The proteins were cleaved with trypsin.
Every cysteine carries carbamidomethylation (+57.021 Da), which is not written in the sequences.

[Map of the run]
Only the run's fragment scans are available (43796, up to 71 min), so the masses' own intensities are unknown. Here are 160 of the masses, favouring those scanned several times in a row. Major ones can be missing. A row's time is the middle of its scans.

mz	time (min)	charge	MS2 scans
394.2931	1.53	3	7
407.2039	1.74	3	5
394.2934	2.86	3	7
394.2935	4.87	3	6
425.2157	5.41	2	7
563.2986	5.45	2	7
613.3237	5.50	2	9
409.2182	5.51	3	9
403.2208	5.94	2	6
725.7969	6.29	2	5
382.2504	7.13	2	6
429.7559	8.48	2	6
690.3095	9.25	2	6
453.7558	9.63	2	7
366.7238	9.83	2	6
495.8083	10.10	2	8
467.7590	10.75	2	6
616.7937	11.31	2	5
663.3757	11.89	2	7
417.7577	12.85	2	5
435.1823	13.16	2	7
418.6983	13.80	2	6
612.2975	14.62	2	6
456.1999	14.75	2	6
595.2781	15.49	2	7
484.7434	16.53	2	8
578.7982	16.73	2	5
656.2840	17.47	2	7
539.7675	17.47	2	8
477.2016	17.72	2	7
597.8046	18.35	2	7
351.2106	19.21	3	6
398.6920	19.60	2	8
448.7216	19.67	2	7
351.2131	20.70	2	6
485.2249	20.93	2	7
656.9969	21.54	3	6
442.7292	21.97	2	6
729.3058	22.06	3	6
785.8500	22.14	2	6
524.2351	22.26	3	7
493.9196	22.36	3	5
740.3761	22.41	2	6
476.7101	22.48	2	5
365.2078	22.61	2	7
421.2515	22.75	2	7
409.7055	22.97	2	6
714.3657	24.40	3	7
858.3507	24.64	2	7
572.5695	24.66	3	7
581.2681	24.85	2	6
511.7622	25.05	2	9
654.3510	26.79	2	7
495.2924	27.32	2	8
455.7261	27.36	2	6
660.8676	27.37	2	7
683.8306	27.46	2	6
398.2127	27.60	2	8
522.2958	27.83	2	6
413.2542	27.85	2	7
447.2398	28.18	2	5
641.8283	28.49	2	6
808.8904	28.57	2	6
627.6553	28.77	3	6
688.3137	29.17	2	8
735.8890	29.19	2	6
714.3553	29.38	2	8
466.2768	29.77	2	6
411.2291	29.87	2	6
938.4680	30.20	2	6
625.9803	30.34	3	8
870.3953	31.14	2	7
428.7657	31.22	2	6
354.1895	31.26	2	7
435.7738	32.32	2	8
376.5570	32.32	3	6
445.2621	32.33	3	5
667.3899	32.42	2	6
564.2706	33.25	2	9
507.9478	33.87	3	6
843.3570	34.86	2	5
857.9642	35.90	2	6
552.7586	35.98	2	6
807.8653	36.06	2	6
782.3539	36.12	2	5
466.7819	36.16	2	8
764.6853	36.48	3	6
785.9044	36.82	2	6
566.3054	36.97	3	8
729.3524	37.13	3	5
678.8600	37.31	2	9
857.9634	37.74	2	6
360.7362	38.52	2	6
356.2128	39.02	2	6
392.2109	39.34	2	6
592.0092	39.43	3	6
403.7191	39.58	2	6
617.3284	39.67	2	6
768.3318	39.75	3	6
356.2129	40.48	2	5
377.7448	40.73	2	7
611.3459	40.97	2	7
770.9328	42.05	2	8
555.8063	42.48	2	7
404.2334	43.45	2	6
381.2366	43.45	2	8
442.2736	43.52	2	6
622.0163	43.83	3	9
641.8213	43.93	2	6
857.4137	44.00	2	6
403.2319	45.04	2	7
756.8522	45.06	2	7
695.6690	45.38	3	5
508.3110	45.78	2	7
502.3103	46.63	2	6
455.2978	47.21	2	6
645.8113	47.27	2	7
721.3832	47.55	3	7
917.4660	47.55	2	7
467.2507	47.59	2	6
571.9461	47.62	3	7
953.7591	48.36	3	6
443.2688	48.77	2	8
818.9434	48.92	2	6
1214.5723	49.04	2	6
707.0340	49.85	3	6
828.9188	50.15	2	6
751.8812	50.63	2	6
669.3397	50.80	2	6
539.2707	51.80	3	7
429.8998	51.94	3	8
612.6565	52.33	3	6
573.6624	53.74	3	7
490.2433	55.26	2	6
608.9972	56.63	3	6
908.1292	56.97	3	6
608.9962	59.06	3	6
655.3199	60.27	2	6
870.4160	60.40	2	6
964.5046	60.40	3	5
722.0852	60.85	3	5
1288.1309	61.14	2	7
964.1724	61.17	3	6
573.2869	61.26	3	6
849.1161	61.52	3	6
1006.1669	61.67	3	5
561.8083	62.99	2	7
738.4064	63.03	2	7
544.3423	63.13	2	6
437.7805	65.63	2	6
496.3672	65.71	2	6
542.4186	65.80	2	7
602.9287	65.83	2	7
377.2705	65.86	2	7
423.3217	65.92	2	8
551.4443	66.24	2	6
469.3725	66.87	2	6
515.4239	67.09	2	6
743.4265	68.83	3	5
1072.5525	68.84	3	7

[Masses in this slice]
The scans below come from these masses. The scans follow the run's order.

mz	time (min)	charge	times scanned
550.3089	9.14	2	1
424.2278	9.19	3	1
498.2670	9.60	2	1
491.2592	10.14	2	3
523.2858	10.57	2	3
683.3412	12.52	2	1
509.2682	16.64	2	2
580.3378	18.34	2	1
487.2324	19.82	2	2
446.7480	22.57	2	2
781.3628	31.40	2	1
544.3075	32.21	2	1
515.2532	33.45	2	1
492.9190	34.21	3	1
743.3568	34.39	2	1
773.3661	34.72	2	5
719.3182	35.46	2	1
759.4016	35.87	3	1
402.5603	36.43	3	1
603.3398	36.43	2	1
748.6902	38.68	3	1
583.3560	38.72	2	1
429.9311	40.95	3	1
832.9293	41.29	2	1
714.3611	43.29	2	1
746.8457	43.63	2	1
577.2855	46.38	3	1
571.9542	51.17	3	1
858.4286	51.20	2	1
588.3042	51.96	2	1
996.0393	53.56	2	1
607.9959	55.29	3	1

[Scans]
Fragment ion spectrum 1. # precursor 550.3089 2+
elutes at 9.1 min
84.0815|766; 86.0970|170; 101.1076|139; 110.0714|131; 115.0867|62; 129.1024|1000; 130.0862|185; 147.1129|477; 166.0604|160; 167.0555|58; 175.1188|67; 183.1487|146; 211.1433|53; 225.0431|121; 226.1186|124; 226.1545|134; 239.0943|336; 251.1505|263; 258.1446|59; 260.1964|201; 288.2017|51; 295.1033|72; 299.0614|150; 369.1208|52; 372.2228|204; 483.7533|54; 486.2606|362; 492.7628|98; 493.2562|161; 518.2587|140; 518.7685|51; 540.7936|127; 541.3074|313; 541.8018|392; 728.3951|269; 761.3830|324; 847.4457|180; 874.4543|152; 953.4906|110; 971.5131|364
What each peak is: 129.1024 (y1-H2O) | 84.0815 (imm K-NH3) | 147.1129 (y1) | 541.8018 (precursor-NH3^2) | 971.5131 (y9) | 486.2606 (y9^2) | 761.3830 (y7) | 541.3074 (precursor-H2O^2) | 728.3951 (b7) | 372.2228 (y3) | 130.0862 (y1-NH3) | 86.0970 (imm L/I) | 874.4543 (y8) | 183.1487 (internal PI-CO) | 101.1076 (a1) | 226.1545 (b2) | 226.1186 (internal PQ) | 953.4906 (b9) | 258.1446 (y2-NH3) | 211.1433 (internal PI)
ID: KPINTSSPQK
Confidence: 90%
Could also be: none

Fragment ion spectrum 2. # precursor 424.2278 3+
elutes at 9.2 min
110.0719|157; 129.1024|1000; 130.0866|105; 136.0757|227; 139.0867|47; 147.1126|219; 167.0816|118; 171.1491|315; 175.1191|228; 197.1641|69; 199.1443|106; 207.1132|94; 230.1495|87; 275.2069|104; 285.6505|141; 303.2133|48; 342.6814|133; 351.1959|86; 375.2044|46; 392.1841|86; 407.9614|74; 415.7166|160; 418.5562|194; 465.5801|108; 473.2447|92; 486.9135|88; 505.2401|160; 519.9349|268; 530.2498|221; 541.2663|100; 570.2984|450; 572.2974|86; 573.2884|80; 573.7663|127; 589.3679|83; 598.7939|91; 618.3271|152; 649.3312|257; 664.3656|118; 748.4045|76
What each peak is: 570.2984 (y5) | 175.1191 (y1) | 418.5562 (precursor-NH3^3) | 285.6505 (y5^2) | 342.6814 (b6-NH3^2) | 473.2447 (y4) | 351.1959 (b6^2)
ID: KIDKTDPSNPR
Confidence: 90%
Could also be: none

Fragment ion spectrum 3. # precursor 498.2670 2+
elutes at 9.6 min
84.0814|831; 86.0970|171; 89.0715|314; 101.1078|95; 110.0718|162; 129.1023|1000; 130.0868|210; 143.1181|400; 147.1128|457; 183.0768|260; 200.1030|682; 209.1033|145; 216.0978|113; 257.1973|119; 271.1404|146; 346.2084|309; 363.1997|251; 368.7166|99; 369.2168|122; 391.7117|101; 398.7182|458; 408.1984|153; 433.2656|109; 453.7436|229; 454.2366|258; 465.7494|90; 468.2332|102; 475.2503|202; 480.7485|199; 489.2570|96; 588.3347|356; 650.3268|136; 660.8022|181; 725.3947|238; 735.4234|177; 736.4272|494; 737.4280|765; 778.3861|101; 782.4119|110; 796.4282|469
What each peak is: nothing assigned
ID: not identified

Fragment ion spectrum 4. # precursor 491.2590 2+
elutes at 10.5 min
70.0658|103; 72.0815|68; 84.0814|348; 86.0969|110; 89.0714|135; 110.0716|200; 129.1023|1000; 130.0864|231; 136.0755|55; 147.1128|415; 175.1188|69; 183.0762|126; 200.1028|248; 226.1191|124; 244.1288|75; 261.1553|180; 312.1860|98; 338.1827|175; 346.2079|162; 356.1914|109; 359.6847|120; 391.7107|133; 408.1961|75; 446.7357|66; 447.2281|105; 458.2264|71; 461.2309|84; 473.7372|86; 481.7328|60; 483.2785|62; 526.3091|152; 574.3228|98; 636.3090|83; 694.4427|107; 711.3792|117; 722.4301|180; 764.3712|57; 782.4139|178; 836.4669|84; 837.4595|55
What each peak is: 129.1023 (y1-H2O) | 147.1128 (y1) | 84.0814 (imm K-NH3) | 200.1028 (b2) | 130.0864 (y1-NH3) | 110.0716 (imm H) | 782.4139 (y8) | 346.2079 (y4) | 391.7107 (y8^2) | 183.0762 (b2-NH3) | 711.3792 (y7) | 86.0969 (imm L/I) | 356.1914 (y7^2) | 447.2281 (y9-NH3^2) | 574.3228 (y6) | 461.2309 (y5) | 636.3090 (b6) | 408.1961 (b4) | 446.7357 (y9-H2O^2) | 764.3712 (b8)
ID: AQAHIDAGAK
Confidence: 99%
Could also be: none

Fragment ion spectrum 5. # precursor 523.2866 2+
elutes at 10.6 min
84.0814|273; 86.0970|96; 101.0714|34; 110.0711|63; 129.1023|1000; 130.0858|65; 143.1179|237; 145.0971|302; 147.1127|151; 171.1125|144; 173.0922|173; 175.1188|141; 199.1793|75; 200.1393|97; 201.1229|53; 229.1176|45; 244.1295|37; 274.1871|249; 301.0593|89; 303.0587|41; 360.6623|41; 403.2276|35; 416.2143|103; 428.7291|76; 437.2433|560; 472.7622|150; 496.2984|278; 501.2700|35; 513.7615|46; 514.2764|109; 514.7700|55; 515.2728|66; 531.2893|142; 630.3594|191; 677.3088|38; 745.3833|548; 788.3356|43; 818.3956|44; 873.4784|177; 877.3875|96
What each peak is: 437.2433 (y7^2) | 745.3833 (y6) | 145.0971 (a2) | 84.0814 (imm K-NH3) | 274.1871 (y2) | 630.3594 (y5) | 873.4784 (y7) | 173.0922 (b2) | 472.7622 (y8^2) | 531.2893 (y4) | 175.1188 (y1) | 514.2764 (precursor-H2O^2) | 416.2143 (b4) | 200.1393 (internal AK) | 428.7291 (y7-NH3^2) | 515.2728 (precursor-NH3^2 13C) | 514.7700 (precursor-NH3^2) | 201.1229 (internal EV-CO) | 229.1176 (internal EV) | 244.1295 (internal KD) | 403.2276 (y3) | 101.0714 (imm Q)
ID: TAKDVQEVR
Confidence: 99%
Could also be: none

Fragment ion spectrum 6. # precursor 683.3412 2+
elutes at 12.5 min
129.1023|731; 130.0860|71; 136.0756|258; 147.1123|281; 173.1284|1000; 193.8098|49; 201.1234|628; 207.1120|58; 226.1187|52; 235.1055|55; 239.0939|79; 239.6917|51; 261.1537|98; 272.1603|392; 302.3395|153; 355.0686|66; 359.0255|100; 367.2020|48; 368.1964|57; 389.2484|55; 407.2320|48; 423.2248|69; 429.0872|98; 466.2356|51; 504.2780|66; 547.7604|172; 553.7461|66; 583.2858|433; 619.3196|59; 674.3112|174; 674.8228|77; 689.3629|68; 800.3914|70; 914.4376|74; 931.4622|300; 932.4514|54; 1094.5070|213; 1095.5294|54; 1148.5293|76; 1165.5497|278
What each peak is: 173.1284 (a2) | 129.1023 (y1-H2O) | 201.1234 (b2) | 583.2858 (y10^2) | 272.1603 (b3) | 931.4622 (y8) | 147.1123 (y1) | 1165.5497 (y10) | 136.0756 (imm Y) | 1094.5070 (y9) | 547.7604 (y9^2) | 261.1537 (y2) | 674.8228 (precursor-NH3^2) | 1148.5293 (y10-NH3) | 914.4376 (y8-NH3) | 130.0860 (y1-NH3) | 800.3914 (y7-NH3) | 689.3629 (y6) | 504.2780 (y4) | 207.1120 (internal AY-CO) | 389.2484 (y3) | 235.1055 (internal AY) | 466.2356 (y8^2)
ID: SIAYNQNADKNK
Confidence: 99%
Could also be: none

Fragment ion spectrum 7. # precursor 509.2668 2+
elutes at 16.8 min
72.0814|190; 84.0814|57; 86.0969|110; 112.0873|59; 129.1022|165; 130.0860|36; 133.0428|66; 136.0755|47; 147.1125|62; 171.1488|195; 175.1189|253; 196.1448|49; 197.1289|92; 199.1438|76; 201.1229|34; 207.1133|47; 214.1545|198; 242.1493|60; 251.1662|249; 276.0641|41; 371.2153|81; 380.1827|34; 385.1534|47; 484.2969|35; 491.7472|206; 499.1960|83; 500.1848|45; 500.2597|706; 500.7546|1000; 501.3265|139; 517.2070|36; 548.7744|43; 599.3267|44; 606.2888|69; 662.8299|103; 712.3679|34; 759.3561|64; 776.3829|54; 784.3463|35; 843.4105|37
What each peak is: 500.7546 (precursor-NH3^2) | 500.2597 (precursor-H2O^2) | 175.1189 (y1) | 251.1662 (y4^2) | 214.1545 (a2) | 501.3265 (y4) | 86.0969 (imm L/I) | 499.1960 (b4-H2O) | 371.2153 (y3-NH3) | 133.0428 (imm C(cam)) | 759.3561 (y6-NH3) | 242.1493 (b2) | 112.0873 (imm R-NH3) | 776.3829 (y6) | 385.1534 (b3-NH3) | 500.1848 (b4-NH3) | 599.3267 (y5-NH3) | 276.0641 (internal CD) | 843.4105 (b7) | 517.2070 (b4) | 484.2969 (y4-NH3) | 380.1827 (y6-NH3^2)
ID: QICDIGRR
Confidence: 85%
Could also be: none

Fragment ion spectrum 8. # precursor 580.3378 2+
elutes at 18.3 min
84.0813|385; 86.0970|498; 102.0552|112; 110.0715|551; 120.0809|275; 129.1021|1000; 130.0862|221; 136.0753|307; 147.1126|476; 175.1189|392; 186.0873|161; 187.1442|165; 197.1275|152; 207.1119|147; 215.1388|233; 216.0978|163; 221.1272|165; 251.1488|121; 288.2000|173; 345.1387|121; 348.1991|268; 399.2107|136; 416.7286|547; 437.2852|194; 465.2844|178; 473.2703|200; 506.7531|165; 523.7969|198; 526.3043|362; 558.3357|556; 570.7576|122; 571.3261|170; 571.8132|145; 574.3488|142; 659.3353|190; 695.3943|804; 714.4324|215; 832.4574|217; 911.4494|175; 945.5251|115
What each peak is: 695.3943 (y6) | 558.3357 (y5) | 110.0715 (imm H) | 416.7286 (y7^2) | 86.0970 (imm L/I) | 175.1189 (y1) | 348.1991 (y6^2) | 215.1388 (b2) | 832.4574 (y7) | 473.2703 (y8^2) | 523.7969 (y9^2) | 437.2852 (a4) | 465.2844 (b4) | 571.3261 (precursor-H2O^2) | 187.1442 (a2) | 197.1275 (b2-H2O) | 251.1488 (internal LH) | 945.5251 (y8)
ID: ITLHHGIVNR
Confidence: 95%
Could also be: none

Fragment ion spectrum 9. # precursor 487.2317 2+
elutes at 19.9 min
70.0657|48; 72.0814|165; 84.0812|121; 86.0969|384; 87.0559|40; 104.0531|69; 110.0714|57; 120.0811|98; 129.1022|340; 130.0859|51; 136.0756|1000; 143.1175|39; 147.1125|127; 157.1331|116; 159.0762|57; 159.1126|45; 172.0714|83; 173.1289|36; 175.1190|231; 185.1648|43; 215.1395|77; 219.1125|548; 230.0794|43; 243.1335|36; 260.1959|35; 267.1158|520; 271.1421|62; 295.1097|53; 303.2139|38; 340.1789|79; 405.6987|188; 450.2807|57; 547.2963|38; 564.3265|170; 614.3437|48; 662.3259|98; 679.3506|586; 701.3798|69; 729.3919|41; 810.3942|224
What each peak is: 136.0756 (imm Y) | 679.3506 (y5) | 267.1158 (a2) | 175.1190 (y1) | 810.3942 (y6) | 405.6987 (y6^2) | 564.3265 (y4) | 84.0812 (imm K-NH3) | 120.0811 (imm F) | 662.3259 (y5-NH3) | 340.1789 (y5^2) | 104.0531 (imm M) | 450.2807 (y3) | 295.1097 (b2) | 87.0559 (imm N) | 547.2963 (y4-NH3) | 303.2139 (y2)
ID: YMDNFKR
Confidence: 99%
Could also be: none

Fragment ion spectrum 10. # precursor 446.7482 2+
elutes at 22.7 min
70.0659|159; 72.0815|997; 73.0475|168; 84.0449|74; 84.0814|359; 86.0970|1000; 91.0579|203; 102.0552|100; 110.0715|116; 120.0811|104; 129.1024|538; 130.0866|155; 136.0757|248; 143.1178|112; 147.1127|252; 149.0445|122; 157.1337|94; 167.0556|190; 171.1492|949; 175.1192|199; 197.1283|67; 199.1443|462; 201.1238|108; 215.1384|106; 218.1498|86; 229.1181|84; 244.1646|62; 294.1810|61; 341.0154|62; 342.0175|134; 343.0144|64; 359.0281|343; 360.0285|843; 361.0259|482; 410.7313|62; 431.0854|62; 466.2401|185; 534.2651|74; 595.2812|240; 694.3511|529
What each peak is: 72.0815 (imm V) | 171.1492 (a2) | 694.3511 (y5) | 199.1443 (b2) | 136.0757 (imm Y) | 595.2812 (y4) | 175.1192 (y1) | 466.2401 (y3) | 102.0552 (imm E) | 84.0449 (imm E-H2O)
ID: VVVEYQR
Confidence: 90%
Could also be: none

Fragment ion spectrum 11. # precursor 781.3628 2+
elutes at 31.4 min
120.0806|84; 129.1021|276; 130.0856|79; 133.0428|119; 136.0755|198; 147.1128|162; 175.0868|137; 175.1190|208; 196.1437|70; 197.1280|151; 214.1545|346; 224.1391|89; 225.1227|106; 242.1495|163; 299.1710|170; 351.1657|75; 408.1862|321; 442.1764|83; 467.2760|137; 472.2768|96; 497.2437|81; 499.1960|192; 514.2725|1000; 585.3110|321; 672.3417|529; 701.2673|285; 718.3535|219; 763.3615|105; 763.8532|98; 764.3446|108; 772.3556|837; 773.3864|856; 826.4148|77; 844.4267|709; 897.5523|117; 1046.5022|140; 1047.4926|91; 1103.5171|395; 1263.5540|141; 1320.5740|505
What each peak is: 514.2725 (y5) | 773.3864 (y8) | 772.3556 (precursor-H2O^2) | 844.4267 (y9) | 672.3417 (y7) | 1320.5740 (y13) | 1103.5171 (y11) | 214.1545 (a2) | 585.3110 (y6) | 701.2673 (b6-NH3) | 175.1190 (y1) | 499.1960 (b5-NH3) | 299.1710 (b3) | 242.1495 (b2) | 1263.5540 (y12) | 1046.5022 (y10) | 133.0428 (imm C(cam)) | 225.1227 (b2-NH3) | 224.1391 (b2-H2O) | 442.1764 (b4-NH3) | 497.2437 (y5-NH3) | 826.4148 (y9-H2O)
ID: QLGCGW(ox)ATSAPGNAR
Confidence: 90%
Could also be: none

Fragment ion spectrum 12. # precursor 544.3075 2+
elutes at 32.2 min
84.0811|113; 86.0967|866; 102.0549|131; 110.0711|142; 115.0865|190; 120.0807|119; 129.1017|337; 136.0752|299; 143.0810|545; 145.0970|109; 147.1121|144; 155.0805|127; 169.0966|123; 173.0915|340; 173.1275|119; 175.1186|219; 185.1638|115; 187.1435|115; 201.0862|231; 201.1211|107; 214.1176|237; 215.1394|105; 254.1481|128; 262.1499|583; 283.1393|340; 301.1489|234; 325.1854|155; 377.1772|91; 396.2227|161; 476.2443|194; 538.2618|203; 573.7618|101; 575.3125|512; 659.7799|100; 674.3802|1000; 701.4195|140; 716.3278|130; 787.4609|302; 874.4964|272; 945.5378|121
What each peak is: 674.3802 (y6) | 86.0967 (imm L/I) | 262.1499 (y2) | 143.0810 (b2) | 575.3125 (y5) | 283.1393 (b4-H2O) | 787.4609 (y7) | 874.4964 (y8) | 214.1176 (b3) | 301.1489 (b4) | 175.1186 (y1) | 476.2443 (y4) | 115.0865 (a2) | 396.2227 (b5-H2O) | 945.5378 (y9) | 173.1275 (internal SI-CO) | 201.1211 (internal SI) | 377.1772 (y3)
ID: AAASIVVVDSR
Confidence: 99%
Could also be: none

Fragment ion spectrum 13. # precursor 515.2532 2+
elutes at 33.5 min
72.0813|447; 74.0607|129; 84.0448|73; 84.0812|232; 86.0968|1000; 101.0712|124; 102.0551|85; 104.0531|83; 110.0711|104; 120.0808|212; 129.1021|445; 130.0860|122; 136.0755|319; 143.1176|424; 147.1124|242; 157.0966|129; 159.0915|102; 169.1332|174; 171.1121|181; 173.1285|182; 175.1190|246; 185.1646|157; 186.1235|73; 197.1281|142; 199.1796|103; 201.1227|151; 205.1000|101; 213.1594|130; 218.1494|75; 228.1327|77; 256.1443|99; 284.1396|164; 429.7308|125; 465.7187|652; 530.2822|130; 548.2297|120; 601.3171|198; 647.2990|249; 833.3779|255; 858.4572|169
What each peak is: 465.7187 (y8^2) | 72.0813 (imm V) | 129.1021 (y1-H2O) | 833.3779 (y7) | 647.2990 (y6) | 147.1124 (y1) | 84.0812 (imm K-NH3) | 169.1332 (a2) | 197.1281 (b2) | 130.0860 (y1-NH3) | 548.2297 (y5) | 159.0915 (imm W) | 186.1235 (y2-H2O)
ID: VPWVDDNGK
Confidence: 99%
Could also be: none

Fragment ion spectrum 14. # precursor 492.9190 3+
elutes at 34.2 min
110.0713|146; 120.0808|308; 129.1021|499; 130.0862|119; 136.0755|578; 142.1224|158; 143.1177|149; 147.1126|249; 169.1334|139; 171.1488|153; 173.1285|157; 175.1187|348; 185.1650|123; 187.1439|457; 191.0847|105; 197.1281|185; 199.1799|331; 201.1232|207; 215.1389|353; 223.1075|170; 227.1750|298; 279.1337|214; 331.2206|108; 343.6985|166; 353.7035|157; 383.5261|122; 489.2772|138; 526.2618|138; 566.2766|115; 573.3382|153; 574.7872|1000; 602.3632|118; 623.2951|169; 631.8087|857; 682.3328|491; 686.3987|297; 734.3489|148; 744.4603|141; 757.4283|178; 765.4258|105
What each peak is: 574.7872 (y9^2) | 631.8087 (y10^2) | 682.3328 (y11^2) | 187.1439 (a2) | 215.1389 (b2) | 175.1187 (y1) | 120.0808 (imm F) | 197.1281 (b2-H2O) | 623.2951 (y10-NH3^2) | 353.7035 (y5^2) | 526.2618 (y8^2) | 383.5261 (y9^3) | 566.2766 (y9-NH3^2) | 331.2206 (y2)
ID: LTNPTEDVFERR
Confidence: 99%
Could also be: none

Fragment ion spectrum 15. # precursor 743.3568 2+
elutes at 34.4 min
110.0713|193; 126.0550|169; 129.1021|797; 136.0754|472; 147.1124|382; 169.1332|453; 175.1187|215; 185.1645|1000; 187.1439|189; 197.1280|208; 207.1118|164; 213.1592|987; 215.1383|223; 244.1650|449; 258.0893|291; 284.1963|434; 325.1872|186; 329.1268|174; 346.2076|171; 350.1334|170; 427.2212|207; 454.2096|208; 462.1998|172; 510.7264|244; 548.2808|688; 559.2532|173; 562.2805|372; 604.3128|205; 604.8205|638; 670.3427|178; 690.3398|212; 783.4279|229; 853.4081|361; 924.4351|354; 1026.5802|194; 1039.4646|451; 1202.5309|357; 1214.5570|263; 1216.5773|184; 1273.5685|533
What each peak is: nothing assigned
ID: no reliable match

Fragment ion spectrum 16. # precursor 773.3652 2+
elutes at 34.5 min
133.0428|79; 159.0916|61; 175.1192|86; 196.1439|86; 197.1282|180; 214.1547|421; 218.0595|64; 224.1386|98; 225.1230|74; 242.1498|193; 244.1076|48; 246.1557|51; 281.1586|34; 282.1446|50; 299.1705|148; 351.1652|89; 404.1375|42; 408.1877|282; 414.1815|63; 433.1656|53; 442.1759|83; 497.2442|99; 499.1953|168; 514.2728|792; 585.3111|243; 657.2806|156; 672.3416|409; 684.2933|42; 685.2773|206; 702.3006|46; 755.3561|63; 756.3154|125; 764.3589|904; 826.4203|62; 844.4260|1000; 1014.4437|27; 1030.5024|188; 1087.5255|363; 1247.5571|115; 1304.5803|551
Relative to scan 11, this peptide measures about 16.00 Da lighter. The peaks in common include scan 11's b2, b3, y1, y5, y6, y7 and y9. Shifted by that mass: that scan's y10 to 1030.5024, y11 to 1087.5255, y12 to 1247.5571, y13 to 1304.5803.
What each peak is: 844.4260 (y9) | 764.3589 (precursor-H2O^2) | 514.2728 (y5) | 1304.5803 (y13) | 214.1547 (a2) | 672.3416 (y7) | 1087.5255 (y11) | 585.3111 (y6) | 685.2773 (b6-NH3) | 242.1498 (b2) | 1030.5024 (y10) | 499.1953 (b5-NH3) | 299.1705 (b3) | 756.3154 (b7-NH3) | 1247.5571 (y12) | 497.2442 (y5-NH3) | 224.1386 (b2-H2O) | 175.1192 (y1) | 442.1759 (b4-NH3) | 133.0428 (imm C(cam)) | 225.1230 (b2-NH3) | 218.0595 (internal GC) | 826.4203 (y9-H2O) | 159.0916 (imm W) | 246.1557 (y2) | 282.1446 (b3-NH3) | 244.1076 (internal GW) | 702.3006 (b6) | 404.1375 (internal CGW) | 684.2933 (b6-H2O) | 281.1586 (b3-H2O) | 1014.4437 (b10-H2O)
ID: QLGCGWATSAPGNAR
Confidence: 99%
Could also be: none

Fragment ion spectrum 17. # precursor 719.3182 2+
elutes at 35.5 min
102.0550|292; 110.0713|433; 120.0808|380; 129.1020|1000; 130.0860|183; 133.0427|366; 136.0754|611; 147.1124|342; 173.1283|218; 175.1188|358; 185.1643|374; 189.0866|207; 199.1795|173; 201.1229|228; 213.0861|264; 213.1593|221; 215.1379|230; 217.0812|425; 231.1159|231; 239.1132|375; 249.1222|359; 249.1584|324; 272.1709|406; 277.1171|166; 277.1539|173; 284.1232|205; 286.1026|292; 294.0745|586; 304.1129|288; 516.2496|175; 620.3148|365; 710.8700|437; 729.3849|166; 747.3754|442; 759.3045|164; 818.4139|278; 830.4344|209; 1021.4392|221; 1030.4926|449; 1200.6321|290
What each peak is: 136.0754 (imm Y) | 294.0745 (y2) | 110.0713 (imm H) | 217.0812 (b2) | 133.0427 (imm C(cam)) | 286.1026 (b3-H2O) | 304.1129 (b3) | 1021.4392 (y9) | 189.0866 (a2) | 759.3045 (y7)
ID: TDSIYVHTVGACD
Confidence: 90%
Could also be: none

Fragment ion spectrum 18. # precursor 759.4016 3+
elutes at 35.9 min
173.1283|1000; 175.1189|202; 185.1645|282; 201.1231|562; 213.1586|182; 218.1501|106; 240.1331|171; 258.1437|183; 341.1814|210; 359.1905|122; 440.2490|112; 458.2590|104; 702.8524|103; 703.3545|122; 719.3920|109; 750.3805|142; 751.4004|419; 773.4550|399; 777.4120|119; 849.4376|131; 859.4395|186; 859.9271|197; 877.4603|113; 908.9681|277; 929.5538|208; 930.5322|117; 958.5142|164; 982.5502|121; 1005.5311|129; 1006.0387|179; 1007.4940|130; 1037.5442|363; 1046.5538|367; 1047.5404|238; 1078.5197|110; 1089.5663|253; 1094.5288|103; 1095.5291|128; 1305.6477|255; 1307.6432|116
What each peak is: 173.1283 (a2) | 201.1231 (b2) | 751.4004 (y14^2) | 1046.5538 (y10) | 1037.5442 (y20^2) | 908.9681 (y17^2) | 341.1814 (b4-H2O) | 859.4395 (y16^2) | 258.1437 (internal EK) | 240.1331 (internal EK-H2O) | 958.5142 (y18^2) | 359.1905 (b4) | 982.5502 (y10-CH4SO) | 777.4120 (y7) | 440.2490 (b5-H2O) | 458.2590 (b5)
ID: TVSAVVTDPTEKPATPM(ox)ISSVK selected as M+2
Confidence: 85%
Could also be: none

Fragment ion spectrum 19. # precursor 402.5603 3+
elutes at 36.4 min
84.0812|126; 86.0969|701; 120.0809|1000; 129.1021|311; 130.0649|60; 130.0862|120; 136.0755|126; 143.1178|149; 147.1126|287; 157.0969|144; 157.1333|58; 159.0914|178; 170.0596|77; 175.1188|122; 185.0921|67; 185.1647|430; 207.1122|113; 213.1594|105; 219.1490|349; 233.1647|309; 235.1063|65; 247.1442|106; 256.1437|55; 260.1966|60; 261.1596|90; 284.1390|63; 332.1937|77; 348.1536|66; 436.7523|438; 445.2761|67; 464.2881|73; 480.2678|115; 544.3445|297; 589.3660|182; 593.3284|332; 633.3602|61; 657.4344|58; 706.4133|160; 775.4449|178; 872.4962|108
What each peak is: 120.0809 (imm F) | 86.0969 (imm L/I) | 436.7523 (y7^2) | 219.1490 (a2) | 129.1021 (y1-H2O) | 147.1126 (y1) | 589.3660 (y5) | 775.4449 (y6) | 159.0914 (imm W) | 157.0969 (internal SP-CO) | 84.0812 (imm K-NH3) | 130.0862 (y1-NH3) | 480.2678 (y8^2) | 207.1122 (internal FS-CO) | 872.4962 (y7) | 247.1442 (b2) | 185.0921 (internal SP) | 235.1063 (internal FS) | 284.1390 (internal PW) | 256.1437 (internal PW-CO)
ID: VFSPWSNLKK
Confidence: 99%
Could also be: none

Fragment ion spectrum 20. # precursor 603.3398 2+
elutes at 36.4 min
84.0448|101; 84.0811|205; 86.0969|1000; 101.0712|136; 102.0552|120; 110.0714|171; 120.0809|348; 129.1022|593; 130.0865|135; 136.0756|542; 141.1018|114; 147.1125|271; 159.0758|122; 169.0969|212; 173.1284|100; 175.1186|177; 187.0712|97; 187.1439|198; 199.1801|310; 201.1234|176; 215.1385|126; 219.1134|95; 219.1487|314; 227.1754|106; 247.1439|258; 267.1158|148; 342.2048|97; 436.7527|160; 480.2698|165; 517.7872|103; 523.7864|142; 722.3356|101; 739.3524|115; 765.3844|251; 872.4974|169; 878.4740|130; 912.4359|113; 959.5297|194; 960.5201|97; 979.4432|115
Same neutral mass as scan 19, in a different charge state and at about the same time. The peaks in common include scan 19's b2, y1, y7, y7^2 and y8^2.
What each peak is: 86.0969 (imm L/I) | 129.1022 (y1-H2O) | 120.0809 (imm F) | 219.1487 (a2) | 147.1125 (y1) | 247.1439 (b2) | 84.0811 (imm K-NH3) | 959.5297 (y8) | 872.4974 (y7) | 480.2698 (y8^2) | 436.7527 (y7^2) | 130.0865 (y1-NH3)
ID: VFSPWSNLKK
Confidence: 90%
Could also be: none

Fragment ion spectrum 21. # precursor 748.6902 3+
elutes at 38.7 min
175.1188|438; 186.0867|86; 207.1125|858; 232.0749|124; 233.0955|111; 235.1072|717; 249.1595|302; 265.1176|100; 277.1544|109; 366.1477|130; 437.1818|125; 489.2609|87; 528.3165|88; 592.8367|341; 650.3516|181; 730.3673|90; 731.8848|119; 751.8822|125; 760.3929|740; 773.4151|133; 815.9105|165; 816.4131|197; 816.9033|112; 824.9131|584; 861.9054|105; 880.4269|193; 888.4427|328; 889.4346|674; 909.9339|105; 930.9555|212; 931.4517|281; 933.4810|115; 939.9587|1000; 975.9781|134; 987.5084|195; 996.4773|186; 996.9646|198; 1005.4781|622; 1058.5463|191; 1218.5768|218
What each peak is: 939.9587 (y16^2) | 207.1125 (a2) | 760.3929 (y13^2) | 235.1072 (b2) | 889.4346 (y15^2) | 1005.4781 (y17^2) | 824.9131 (y14^2) | 175.1188 (y1) | 592.8367 (y10^2) | 931.4517 (y16-NH3^2) | 930.9555 (y16-H2O^2) | 996.9646 (y17-NH3^2) | 816.4131 (y14-H2O^2 13C) | 880.4269 (y15-H2O^2) | 996.4773 (y17-H2O^2) | 650.3516 (y11^2) | 815.9105 (y14-H2O^2) | 366.1477 (b3) | 751.8822 (y13-NH3^2) | 731.8848 (y12^2) | 233.0955 (internal MT) | 528.3165 (y9^2)
ID: AYMTEEGYDEVMGARPLRR
Confidence: 99%
Could also be: none
Likely co-fragmented peptide: YLCAVDNGIDQVK, charge 2, m/z 747.87; its peaks: 277.1544 (b2) | 437.1818 (b3) | 773.4151 (y7) | 888.4427 (y8) | 987.5084 (y9) | 1058.5463 (y10) | 1218.5768 (y11)

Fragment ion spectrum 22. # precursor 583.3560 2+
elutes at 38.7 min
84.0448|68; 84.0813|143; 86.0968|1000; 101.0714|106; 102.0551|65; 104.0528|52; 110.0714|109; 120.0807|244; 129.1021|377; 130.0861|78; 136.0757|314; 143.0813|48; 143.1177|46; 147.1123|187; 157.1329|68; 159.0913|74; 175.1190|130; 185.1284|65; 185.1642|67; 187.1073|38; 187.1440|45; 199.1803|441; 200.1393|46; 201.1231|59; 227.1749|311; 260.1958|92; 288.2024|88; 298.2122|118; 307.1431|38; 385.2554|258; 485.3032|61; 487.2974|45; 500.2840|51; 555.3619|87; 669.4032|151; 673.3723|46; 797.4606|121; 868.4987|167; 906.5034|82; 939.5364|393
What each peak is: 86.0968 (imm L/I) | 199.1803 (a2) | 939.5364 (y9) | 227.1749 (b2) | 385.2554 (y3) | 868.4987 (y8) | 669.4032 (y6) | 175.1190 (y1) | 797.4606 (y7) | 298.2122 (b3) | 101.0714 (imm Q) | 288.2024 (y2) | 555.3619 (y5) | 157.1329 (internal LA-CO) | 84.0448 (imm Q-NH3) | 185.1284 (internal LA) | 143.0813 (internal AA)
ID: ILAAQNGIPLR
Confidence: 99%
Could also be: none

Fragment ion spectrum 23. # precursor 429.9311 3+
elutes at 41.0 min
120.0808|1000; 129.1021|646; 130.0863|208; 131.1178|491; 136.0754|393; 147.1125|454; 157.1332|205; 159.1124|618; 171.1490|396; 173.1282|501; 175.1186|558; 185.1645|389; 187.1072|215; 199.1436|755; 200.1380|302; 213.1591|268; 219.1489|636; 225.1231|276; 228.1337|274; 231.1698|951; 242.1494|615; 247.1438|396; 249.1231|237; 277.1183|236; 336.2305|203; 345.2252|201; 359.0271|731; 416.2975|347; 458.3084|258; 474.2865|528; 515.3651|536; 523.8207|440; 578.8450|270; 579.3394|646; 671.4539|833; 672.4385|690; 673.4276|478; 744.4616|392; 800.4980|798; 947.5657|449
What each peak is: 120.0808 (imm F) | 671.4539 (y6) | 800.4980 (y7) | 199.1436 (internal VV) | 579.3394 (y10-NH3^2) | 219.1489 (internal VF-CO) | 242.1494 (b2) | 175.1186 (y1) | 515.3651 (y4) | 474.2865 (y8^2) | 947.5657 (y8) | 523.8207 (y9^2) | 247.1438 (internal VF) | 171.1490 (internal VV-CO) | 185.1645 (internal VL-CO) | 416.2975 (y3) | 200.1380 (y3-NH3^2) | 225.1231 (b2-NH3) | 228.1337 (internal QV) | 578.8450 (y10-H2O^2) | 213.1591 (internal VL) | 249.1231 (internal FE-CO) | 277.1183 (internal FE) | 336.2305 (y6^2)
ID: IQVFEGVVLKR
Confidence: 99%
Could also be: none

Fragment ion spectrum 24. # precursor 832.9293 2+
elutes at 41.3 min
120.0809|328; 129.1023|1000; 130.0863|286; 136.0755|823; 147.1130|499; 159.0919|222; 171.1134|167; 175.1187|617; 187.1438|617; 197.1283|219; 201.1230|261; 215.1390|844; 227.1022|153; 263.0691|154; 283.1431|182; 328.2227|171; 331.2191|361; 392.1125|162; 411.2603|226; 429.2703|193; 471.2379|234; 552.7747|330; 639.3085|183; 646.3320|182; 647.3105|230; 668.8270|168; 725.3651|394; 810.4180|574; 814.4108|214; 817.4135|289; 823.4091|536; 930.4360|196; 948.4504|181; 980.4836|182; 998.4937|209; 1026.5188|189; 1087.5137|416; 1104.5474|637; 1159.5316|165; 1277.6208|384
What each peak is: 215.1390 (b2) | 1104.5474 (y9) | 175.1187 (y1) | 187.1438 (a2) | 1087.5137 (b10-H2O) | 725.3651 (y12^2) | 331.2191 (y2) | 552.7747 (y9^2) | 411.2603 (b4-H2O) | 197.1283 (b2-H2O) | 429.2703 (b4) | 328.2227 (b3) | 668.8270 (y11^2) | 227.1022 (internal PE)
ID: TILTMPETMSVERR selected as M+1
Confidence: 90%
Could also be: none

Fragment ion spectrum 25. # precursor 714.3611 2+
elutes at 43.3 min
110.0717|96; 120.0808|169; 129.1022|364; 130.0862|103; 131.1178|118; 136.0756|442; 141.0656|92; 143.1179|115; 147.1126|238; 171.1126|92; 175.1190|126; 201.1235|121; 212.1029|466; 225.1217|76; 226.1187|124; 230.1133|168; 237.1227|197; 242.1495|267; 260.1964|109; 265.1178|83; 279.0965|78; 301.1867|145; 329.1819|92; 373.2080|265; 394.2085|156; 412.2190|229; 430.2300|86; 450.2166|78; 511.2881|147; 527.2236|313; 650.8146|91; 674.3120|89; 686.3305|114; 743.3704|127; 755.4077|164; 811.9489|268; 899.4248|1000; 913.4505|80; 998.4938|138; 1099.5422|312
What each peak is: 899.4248 (y7) | 212.1029 (b3-H2O) | 129.1022 (y1-H2O) | 527.2236 (internal PQWD) | 1099.5422 (y9) | 373.2080 (y3) | 147.1126 (y1) | 412.2190 (b5-H2O) | 230.1133 (b3) | 511.2881 (b6-H2O) | 301.1867 (a4) | 998.4938 (y8) | 226.1187 (internal PQ) | 201.1235 (internal VT) | 143.1179 (internal AV-CO) | 130.0862 (y1-NH3) | 141.0656 (b2-H2O) | 171.1126 (internal AV) | 329.1819 (b4) | 674.3120 (y5) | 430.2300 (b5) | 450.2166 (y7^2)
ID: GTAVTVPQWDPEK
Confidence: 99%
Could also be: none

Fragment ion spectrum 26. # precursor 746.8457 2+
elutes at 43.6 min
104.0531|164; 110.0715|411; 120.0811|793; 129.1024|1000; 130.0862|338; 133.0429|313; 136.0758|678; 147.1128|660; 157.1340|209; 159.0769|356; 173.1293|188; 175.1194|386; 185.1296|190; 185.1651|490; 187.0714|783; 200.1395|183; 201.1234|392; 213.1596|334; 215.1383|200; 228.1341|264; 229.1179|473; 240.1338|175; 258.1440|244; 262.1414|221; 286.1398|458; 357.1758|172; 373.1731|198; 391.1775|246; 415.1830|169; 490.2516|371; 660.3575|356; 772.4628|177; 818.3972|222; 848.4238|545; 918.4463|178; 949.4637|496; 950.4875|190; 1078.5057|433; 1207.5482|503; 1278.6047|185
What each peak is: 129.1024 (y1-H2O) | 187.0714 (b2) | 147.1128 (y1) | 848.4238 (y8) | 1207.5482 (y11) | 949.4637 (y9) | 185.1651 (internal IV-CO) | 229.1179 (internal VE) | 286.1398 (b3) | 1078.5057 (y10) | 201.1234 (internal VE-CO) | 490.2516 (y4) | 159.0769 (a2) | 660.3575 (y6) | 130.0862 (y1-NH3) | 213.1596 (internal IV) | 391.1775 (y3) | 258.1440 (a3) | 262.1414 (y2) | 373.1731 (y3-H2O) | 415.1830 (b4) | 104.0531 (imm M)
ID: DAVEETGMGIVEDK
Confidence: 99%
Could also be: none

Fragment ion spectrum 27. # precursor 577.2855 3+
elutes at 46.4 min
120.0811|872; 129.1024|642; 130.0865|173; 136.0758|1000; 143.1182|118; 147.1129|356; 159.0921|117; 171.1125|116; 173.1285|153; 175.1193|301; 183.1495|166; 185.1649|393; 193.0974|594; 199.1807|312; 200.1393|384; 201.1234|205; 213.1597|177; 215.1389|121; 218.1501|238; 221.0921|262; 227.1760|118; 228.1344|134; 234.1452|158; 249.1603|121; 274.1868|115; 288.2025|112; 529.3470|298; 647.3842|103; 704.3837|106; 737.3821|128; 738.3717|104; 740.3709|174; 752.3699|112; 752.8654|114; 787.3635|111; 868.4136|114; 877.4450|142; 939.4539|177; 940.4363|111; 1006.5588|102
What each peak is: 136.0758 (imm Y) | 120.0811 (imm F) | 129.1024 (y1-H2O) | 193.0974 (a2) | 200.1393 (y2-H2O) | 147.1129 (y1) | 221.0921 (b2) | 218.1501 (y2) | 201.1234 (y2-NH3) | 130.0865 (y1-NH3) | 704.3837 (y6-NH3) | 1006.5588 (y9)
ID: GYAGM(ox)VEGDIFKLDAK
Confidence: 90%
Could also be: none

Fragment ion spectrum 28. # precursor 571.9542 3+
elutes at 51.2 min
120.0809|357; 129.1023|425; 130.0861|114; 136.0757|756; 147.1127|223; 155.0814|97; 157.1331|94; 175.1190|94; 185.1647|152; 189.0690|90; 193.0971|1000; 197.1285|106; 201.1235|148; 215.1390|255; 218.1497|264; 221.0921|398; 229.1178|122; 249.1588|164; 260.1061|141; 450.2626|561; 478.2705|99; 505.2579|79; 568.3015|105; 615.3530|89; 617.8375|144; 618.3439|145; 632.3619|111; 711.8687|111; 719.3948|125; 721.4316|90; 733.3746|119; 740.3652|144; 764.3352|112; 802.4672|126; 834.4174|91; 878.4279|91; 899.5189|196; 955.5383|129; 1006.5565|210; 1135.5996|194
Relative to scan 27, the neutral mass is about 15.99 Da lighter. Recurring here: that scan's b2, y1, y2 and y9.
What each peak is: 193.0971 (a2) | 136.0757 (imm Y) | 129.1023 (y1-H2O) | 221.0921 (b2) | 120.0809 (imm F) | 218.1497 (y2) | 147.1127 (y1) | 1006.5565 (y9) | 1135.5996 (y10) | 201.1235 (y2-NH3) | 618.3439 (y11^2 13C) | 617.8375 (y11^2) | 260.1061 (internal AGM) | 229.1178 (internal VE) | 130.0861 (y1-NH3) | 711.8687 (y13^2) | 568.3015 (y10^2) | 189.0690 (internal GM)
ID: GYAGMVEGDIFKLDAK
Confidence: 99%
Could also be: none

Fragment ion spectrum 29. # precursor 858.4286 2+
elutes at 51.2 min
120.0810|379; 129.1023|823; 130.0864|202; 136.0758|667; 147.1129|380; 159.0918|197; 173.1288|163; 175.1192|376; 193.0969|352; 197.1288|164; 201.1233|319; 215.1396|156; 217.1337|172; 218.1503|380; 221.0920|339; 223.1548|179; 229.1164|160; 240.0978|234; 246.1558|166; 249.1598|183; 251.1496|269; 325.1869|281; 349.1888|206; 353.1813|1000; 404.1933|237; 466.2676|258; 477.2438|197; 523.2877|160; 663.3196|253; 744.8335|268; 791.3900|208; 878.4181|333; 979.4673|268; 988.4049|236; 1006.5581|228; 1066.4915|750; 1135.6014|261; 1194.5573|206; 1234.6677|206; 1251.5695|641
What each peak is: 129.1023 (y1-H2O) | 136.0758 (imm Y) | 1251.5695 (b12-NH3) | 218.1503 (y2) | 147.1129 (y1) | 120.0810 (imm F) | 193.0969 (a2) | 221.0920 (b2) | 201.1233 (y2-NH3) | 1135.6014 (y10) | 466.2676 (y8-H2O^2) | 1006.5581 (y9) | 1234.6677 (y11) | 130.0864 (y1-NH3)
ID: GYAGMVEGDIFKLDAK selected as M+2
Confidence: 85%
Could also be: none

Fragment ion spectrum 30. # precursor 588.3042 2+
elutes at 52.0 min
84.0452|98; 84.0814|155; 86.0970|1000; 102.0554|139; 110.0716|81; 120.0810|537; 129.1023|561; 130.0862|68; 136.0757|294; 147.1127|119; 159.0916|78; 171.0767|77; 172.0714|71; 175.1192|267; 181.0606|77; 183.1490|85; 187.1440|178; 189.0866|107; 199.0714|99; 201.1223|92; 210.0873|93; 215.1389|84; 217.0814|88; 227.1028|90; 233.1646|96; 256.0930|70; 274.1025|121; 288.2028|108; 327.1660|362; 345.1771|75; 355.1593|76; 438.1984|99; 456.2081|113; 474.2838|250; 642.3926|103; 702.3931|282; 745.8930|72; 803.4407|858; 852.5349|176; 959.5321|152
What each peak is: 86.0970 (imm L/I) | 803.4407 (y6) | 702.3931 (y5) | 175.1192 (y1) | 474.2838 (y3) | 187.1440 (internal TL-CO) | 959.5321 (y8) | 102.0554 (a1) | 274.1025 (b3) | 456.2081 (b5-H2O) | 288.2028 (y2) | 189.0866 (a2) | 199.0714 (b2-H2O) | 84.0452 (imm E-H2O) | 201.1223 (internal VT) | 217.0814 (b2) | 215.1389 (internal TL) | 159.0916 (imm W) | 355.1593 (b4-H2O) | 345.1771 (internal SGVT) | 256.0930 (b3-H2O)
ID: ESGVTLDWIR
Confidence: 99%
Could also be: none

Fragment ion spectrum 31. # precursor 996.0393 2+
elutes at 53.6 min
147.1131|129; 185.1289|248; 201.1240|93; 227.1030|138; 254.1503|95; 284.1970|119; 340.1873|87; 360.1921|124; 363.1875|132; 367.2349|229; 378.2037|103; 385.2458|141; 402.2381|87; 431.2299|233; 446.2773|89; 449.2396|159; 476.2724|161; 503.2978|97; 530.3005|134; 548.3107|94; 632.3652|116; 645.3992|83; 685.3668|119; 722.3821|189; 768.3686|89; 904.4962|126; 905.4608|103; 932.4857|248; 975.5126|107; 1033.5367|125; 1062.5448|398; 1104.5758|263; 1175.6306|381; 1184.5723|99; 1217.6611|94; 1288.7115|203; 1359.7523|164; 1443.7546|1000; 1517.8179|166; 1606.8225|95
What each peak is: 1175.6306 (b10) | 367.2349 (b4-H2O) | 385.2458 (b4) | 147.1131 (y1) | 254.1503 (b3-H2O) | 645.3992 (b6)
ID: GITLFLDVRCGNTGVQLK
Confidence: 60%
Could also be: none

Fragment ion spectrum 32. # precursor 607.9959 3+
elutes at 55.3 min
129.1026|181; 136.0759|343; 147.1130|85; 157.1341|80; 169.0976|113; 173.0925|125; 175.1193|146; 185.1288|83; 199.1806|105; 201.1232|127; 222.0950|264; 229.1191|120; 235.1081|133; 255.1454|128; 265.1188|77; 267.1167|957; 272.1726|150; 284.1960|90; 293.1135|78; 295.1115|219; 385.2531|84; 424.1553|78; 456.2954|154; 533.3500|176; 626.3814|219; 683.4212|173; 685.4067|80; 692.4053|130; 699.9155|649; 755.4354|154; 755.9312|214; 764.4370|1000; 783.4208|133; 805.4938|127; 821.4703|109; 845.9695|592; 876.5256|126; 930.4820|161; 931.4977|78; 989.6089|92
What each peak is: 764.4370 (y13^2) | 267.1167 (a2) | 699.9155 (y12^2) | 845.9695 (y14^2) | 136.0759 (imm Y) | 626.3814 (y11^2) | 295.1115 (b2) | 755.9312 (y13-NH3^2) | 533.3500 (y9^2) | 683.4212 (y6) | 456.2954 (y4) | 755.4354 (y13-H2O^2) | 272.1726 (y2) | 175.1193 (y1) | 255.1454 (y2-NH3) | 385.2531 (y3) | 185.1288 (internal LA) | 157.1341 (internal LA-CO) | 293.1135 (internal YE) | 424.1553 (b3) | 265.1188 (internal YE-CO)
ID: MYEFADRLINLALPR
Confidence: 99%
Could also be: none

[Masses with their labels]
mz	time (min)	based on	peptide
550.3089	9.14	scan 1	KPINTSSPQK
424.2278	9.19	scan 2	KIDKTDPSNPR
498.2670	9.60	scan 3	not assigned
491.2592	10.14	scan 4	AQAHIDAGAK
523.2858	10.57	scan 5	TAKDVQEVR
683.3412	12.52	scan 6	SIAYNQNADKNK
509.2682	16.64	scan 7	QICDIGRR
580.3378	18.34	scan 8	ITLHHGIVNR
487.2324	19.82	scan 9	YMDNFKR
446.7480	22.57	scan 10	VVVEYQR
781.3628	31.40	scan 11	QLGCGW(ox)ATSAPGNAR
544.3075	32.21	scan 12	AAASIVVVDSR
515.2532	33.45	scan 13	VPWVDDNGK
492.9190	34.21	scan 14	LTNPTEDVFERR
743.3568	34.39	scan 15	not assigned
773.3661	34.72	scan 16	QLGCGWATSAPGNAR
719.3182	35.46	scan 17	TDSIYVHTVGACD
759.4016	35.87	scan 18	TVSAVVTDPTEKPATPM(ox)ISSVK selected as M+2
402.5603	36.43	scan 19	VFSPWSNLKK
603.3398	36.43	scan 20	VFSPWSNLKK
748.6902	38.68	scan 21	AYMTEEGYDEVMGARPLRR
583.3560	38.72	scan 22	ILAAQNGIPLR
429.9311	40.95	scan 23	IQVFEGVVLKR
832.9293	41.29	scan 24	TILTMPETMSVERR selected as M+1
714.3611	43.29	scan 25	GTAVTVPQWDPEK
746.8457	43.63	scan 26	DAVEETGMGIVEDK
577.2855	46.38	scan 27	GYAGM(ox)VEGDIFKLDAK
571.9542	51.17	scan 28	GYAGMVEGDIFKLDAK
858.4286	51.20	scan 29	GYAGMVEGDIFKLDAK selected as M+2
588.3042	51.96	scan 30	ESGVTLDWIR
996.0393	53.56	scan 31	GITLFLDVRCGNTGVQLK (uncertain)
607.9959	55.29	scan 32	MYEFADRLINLALPR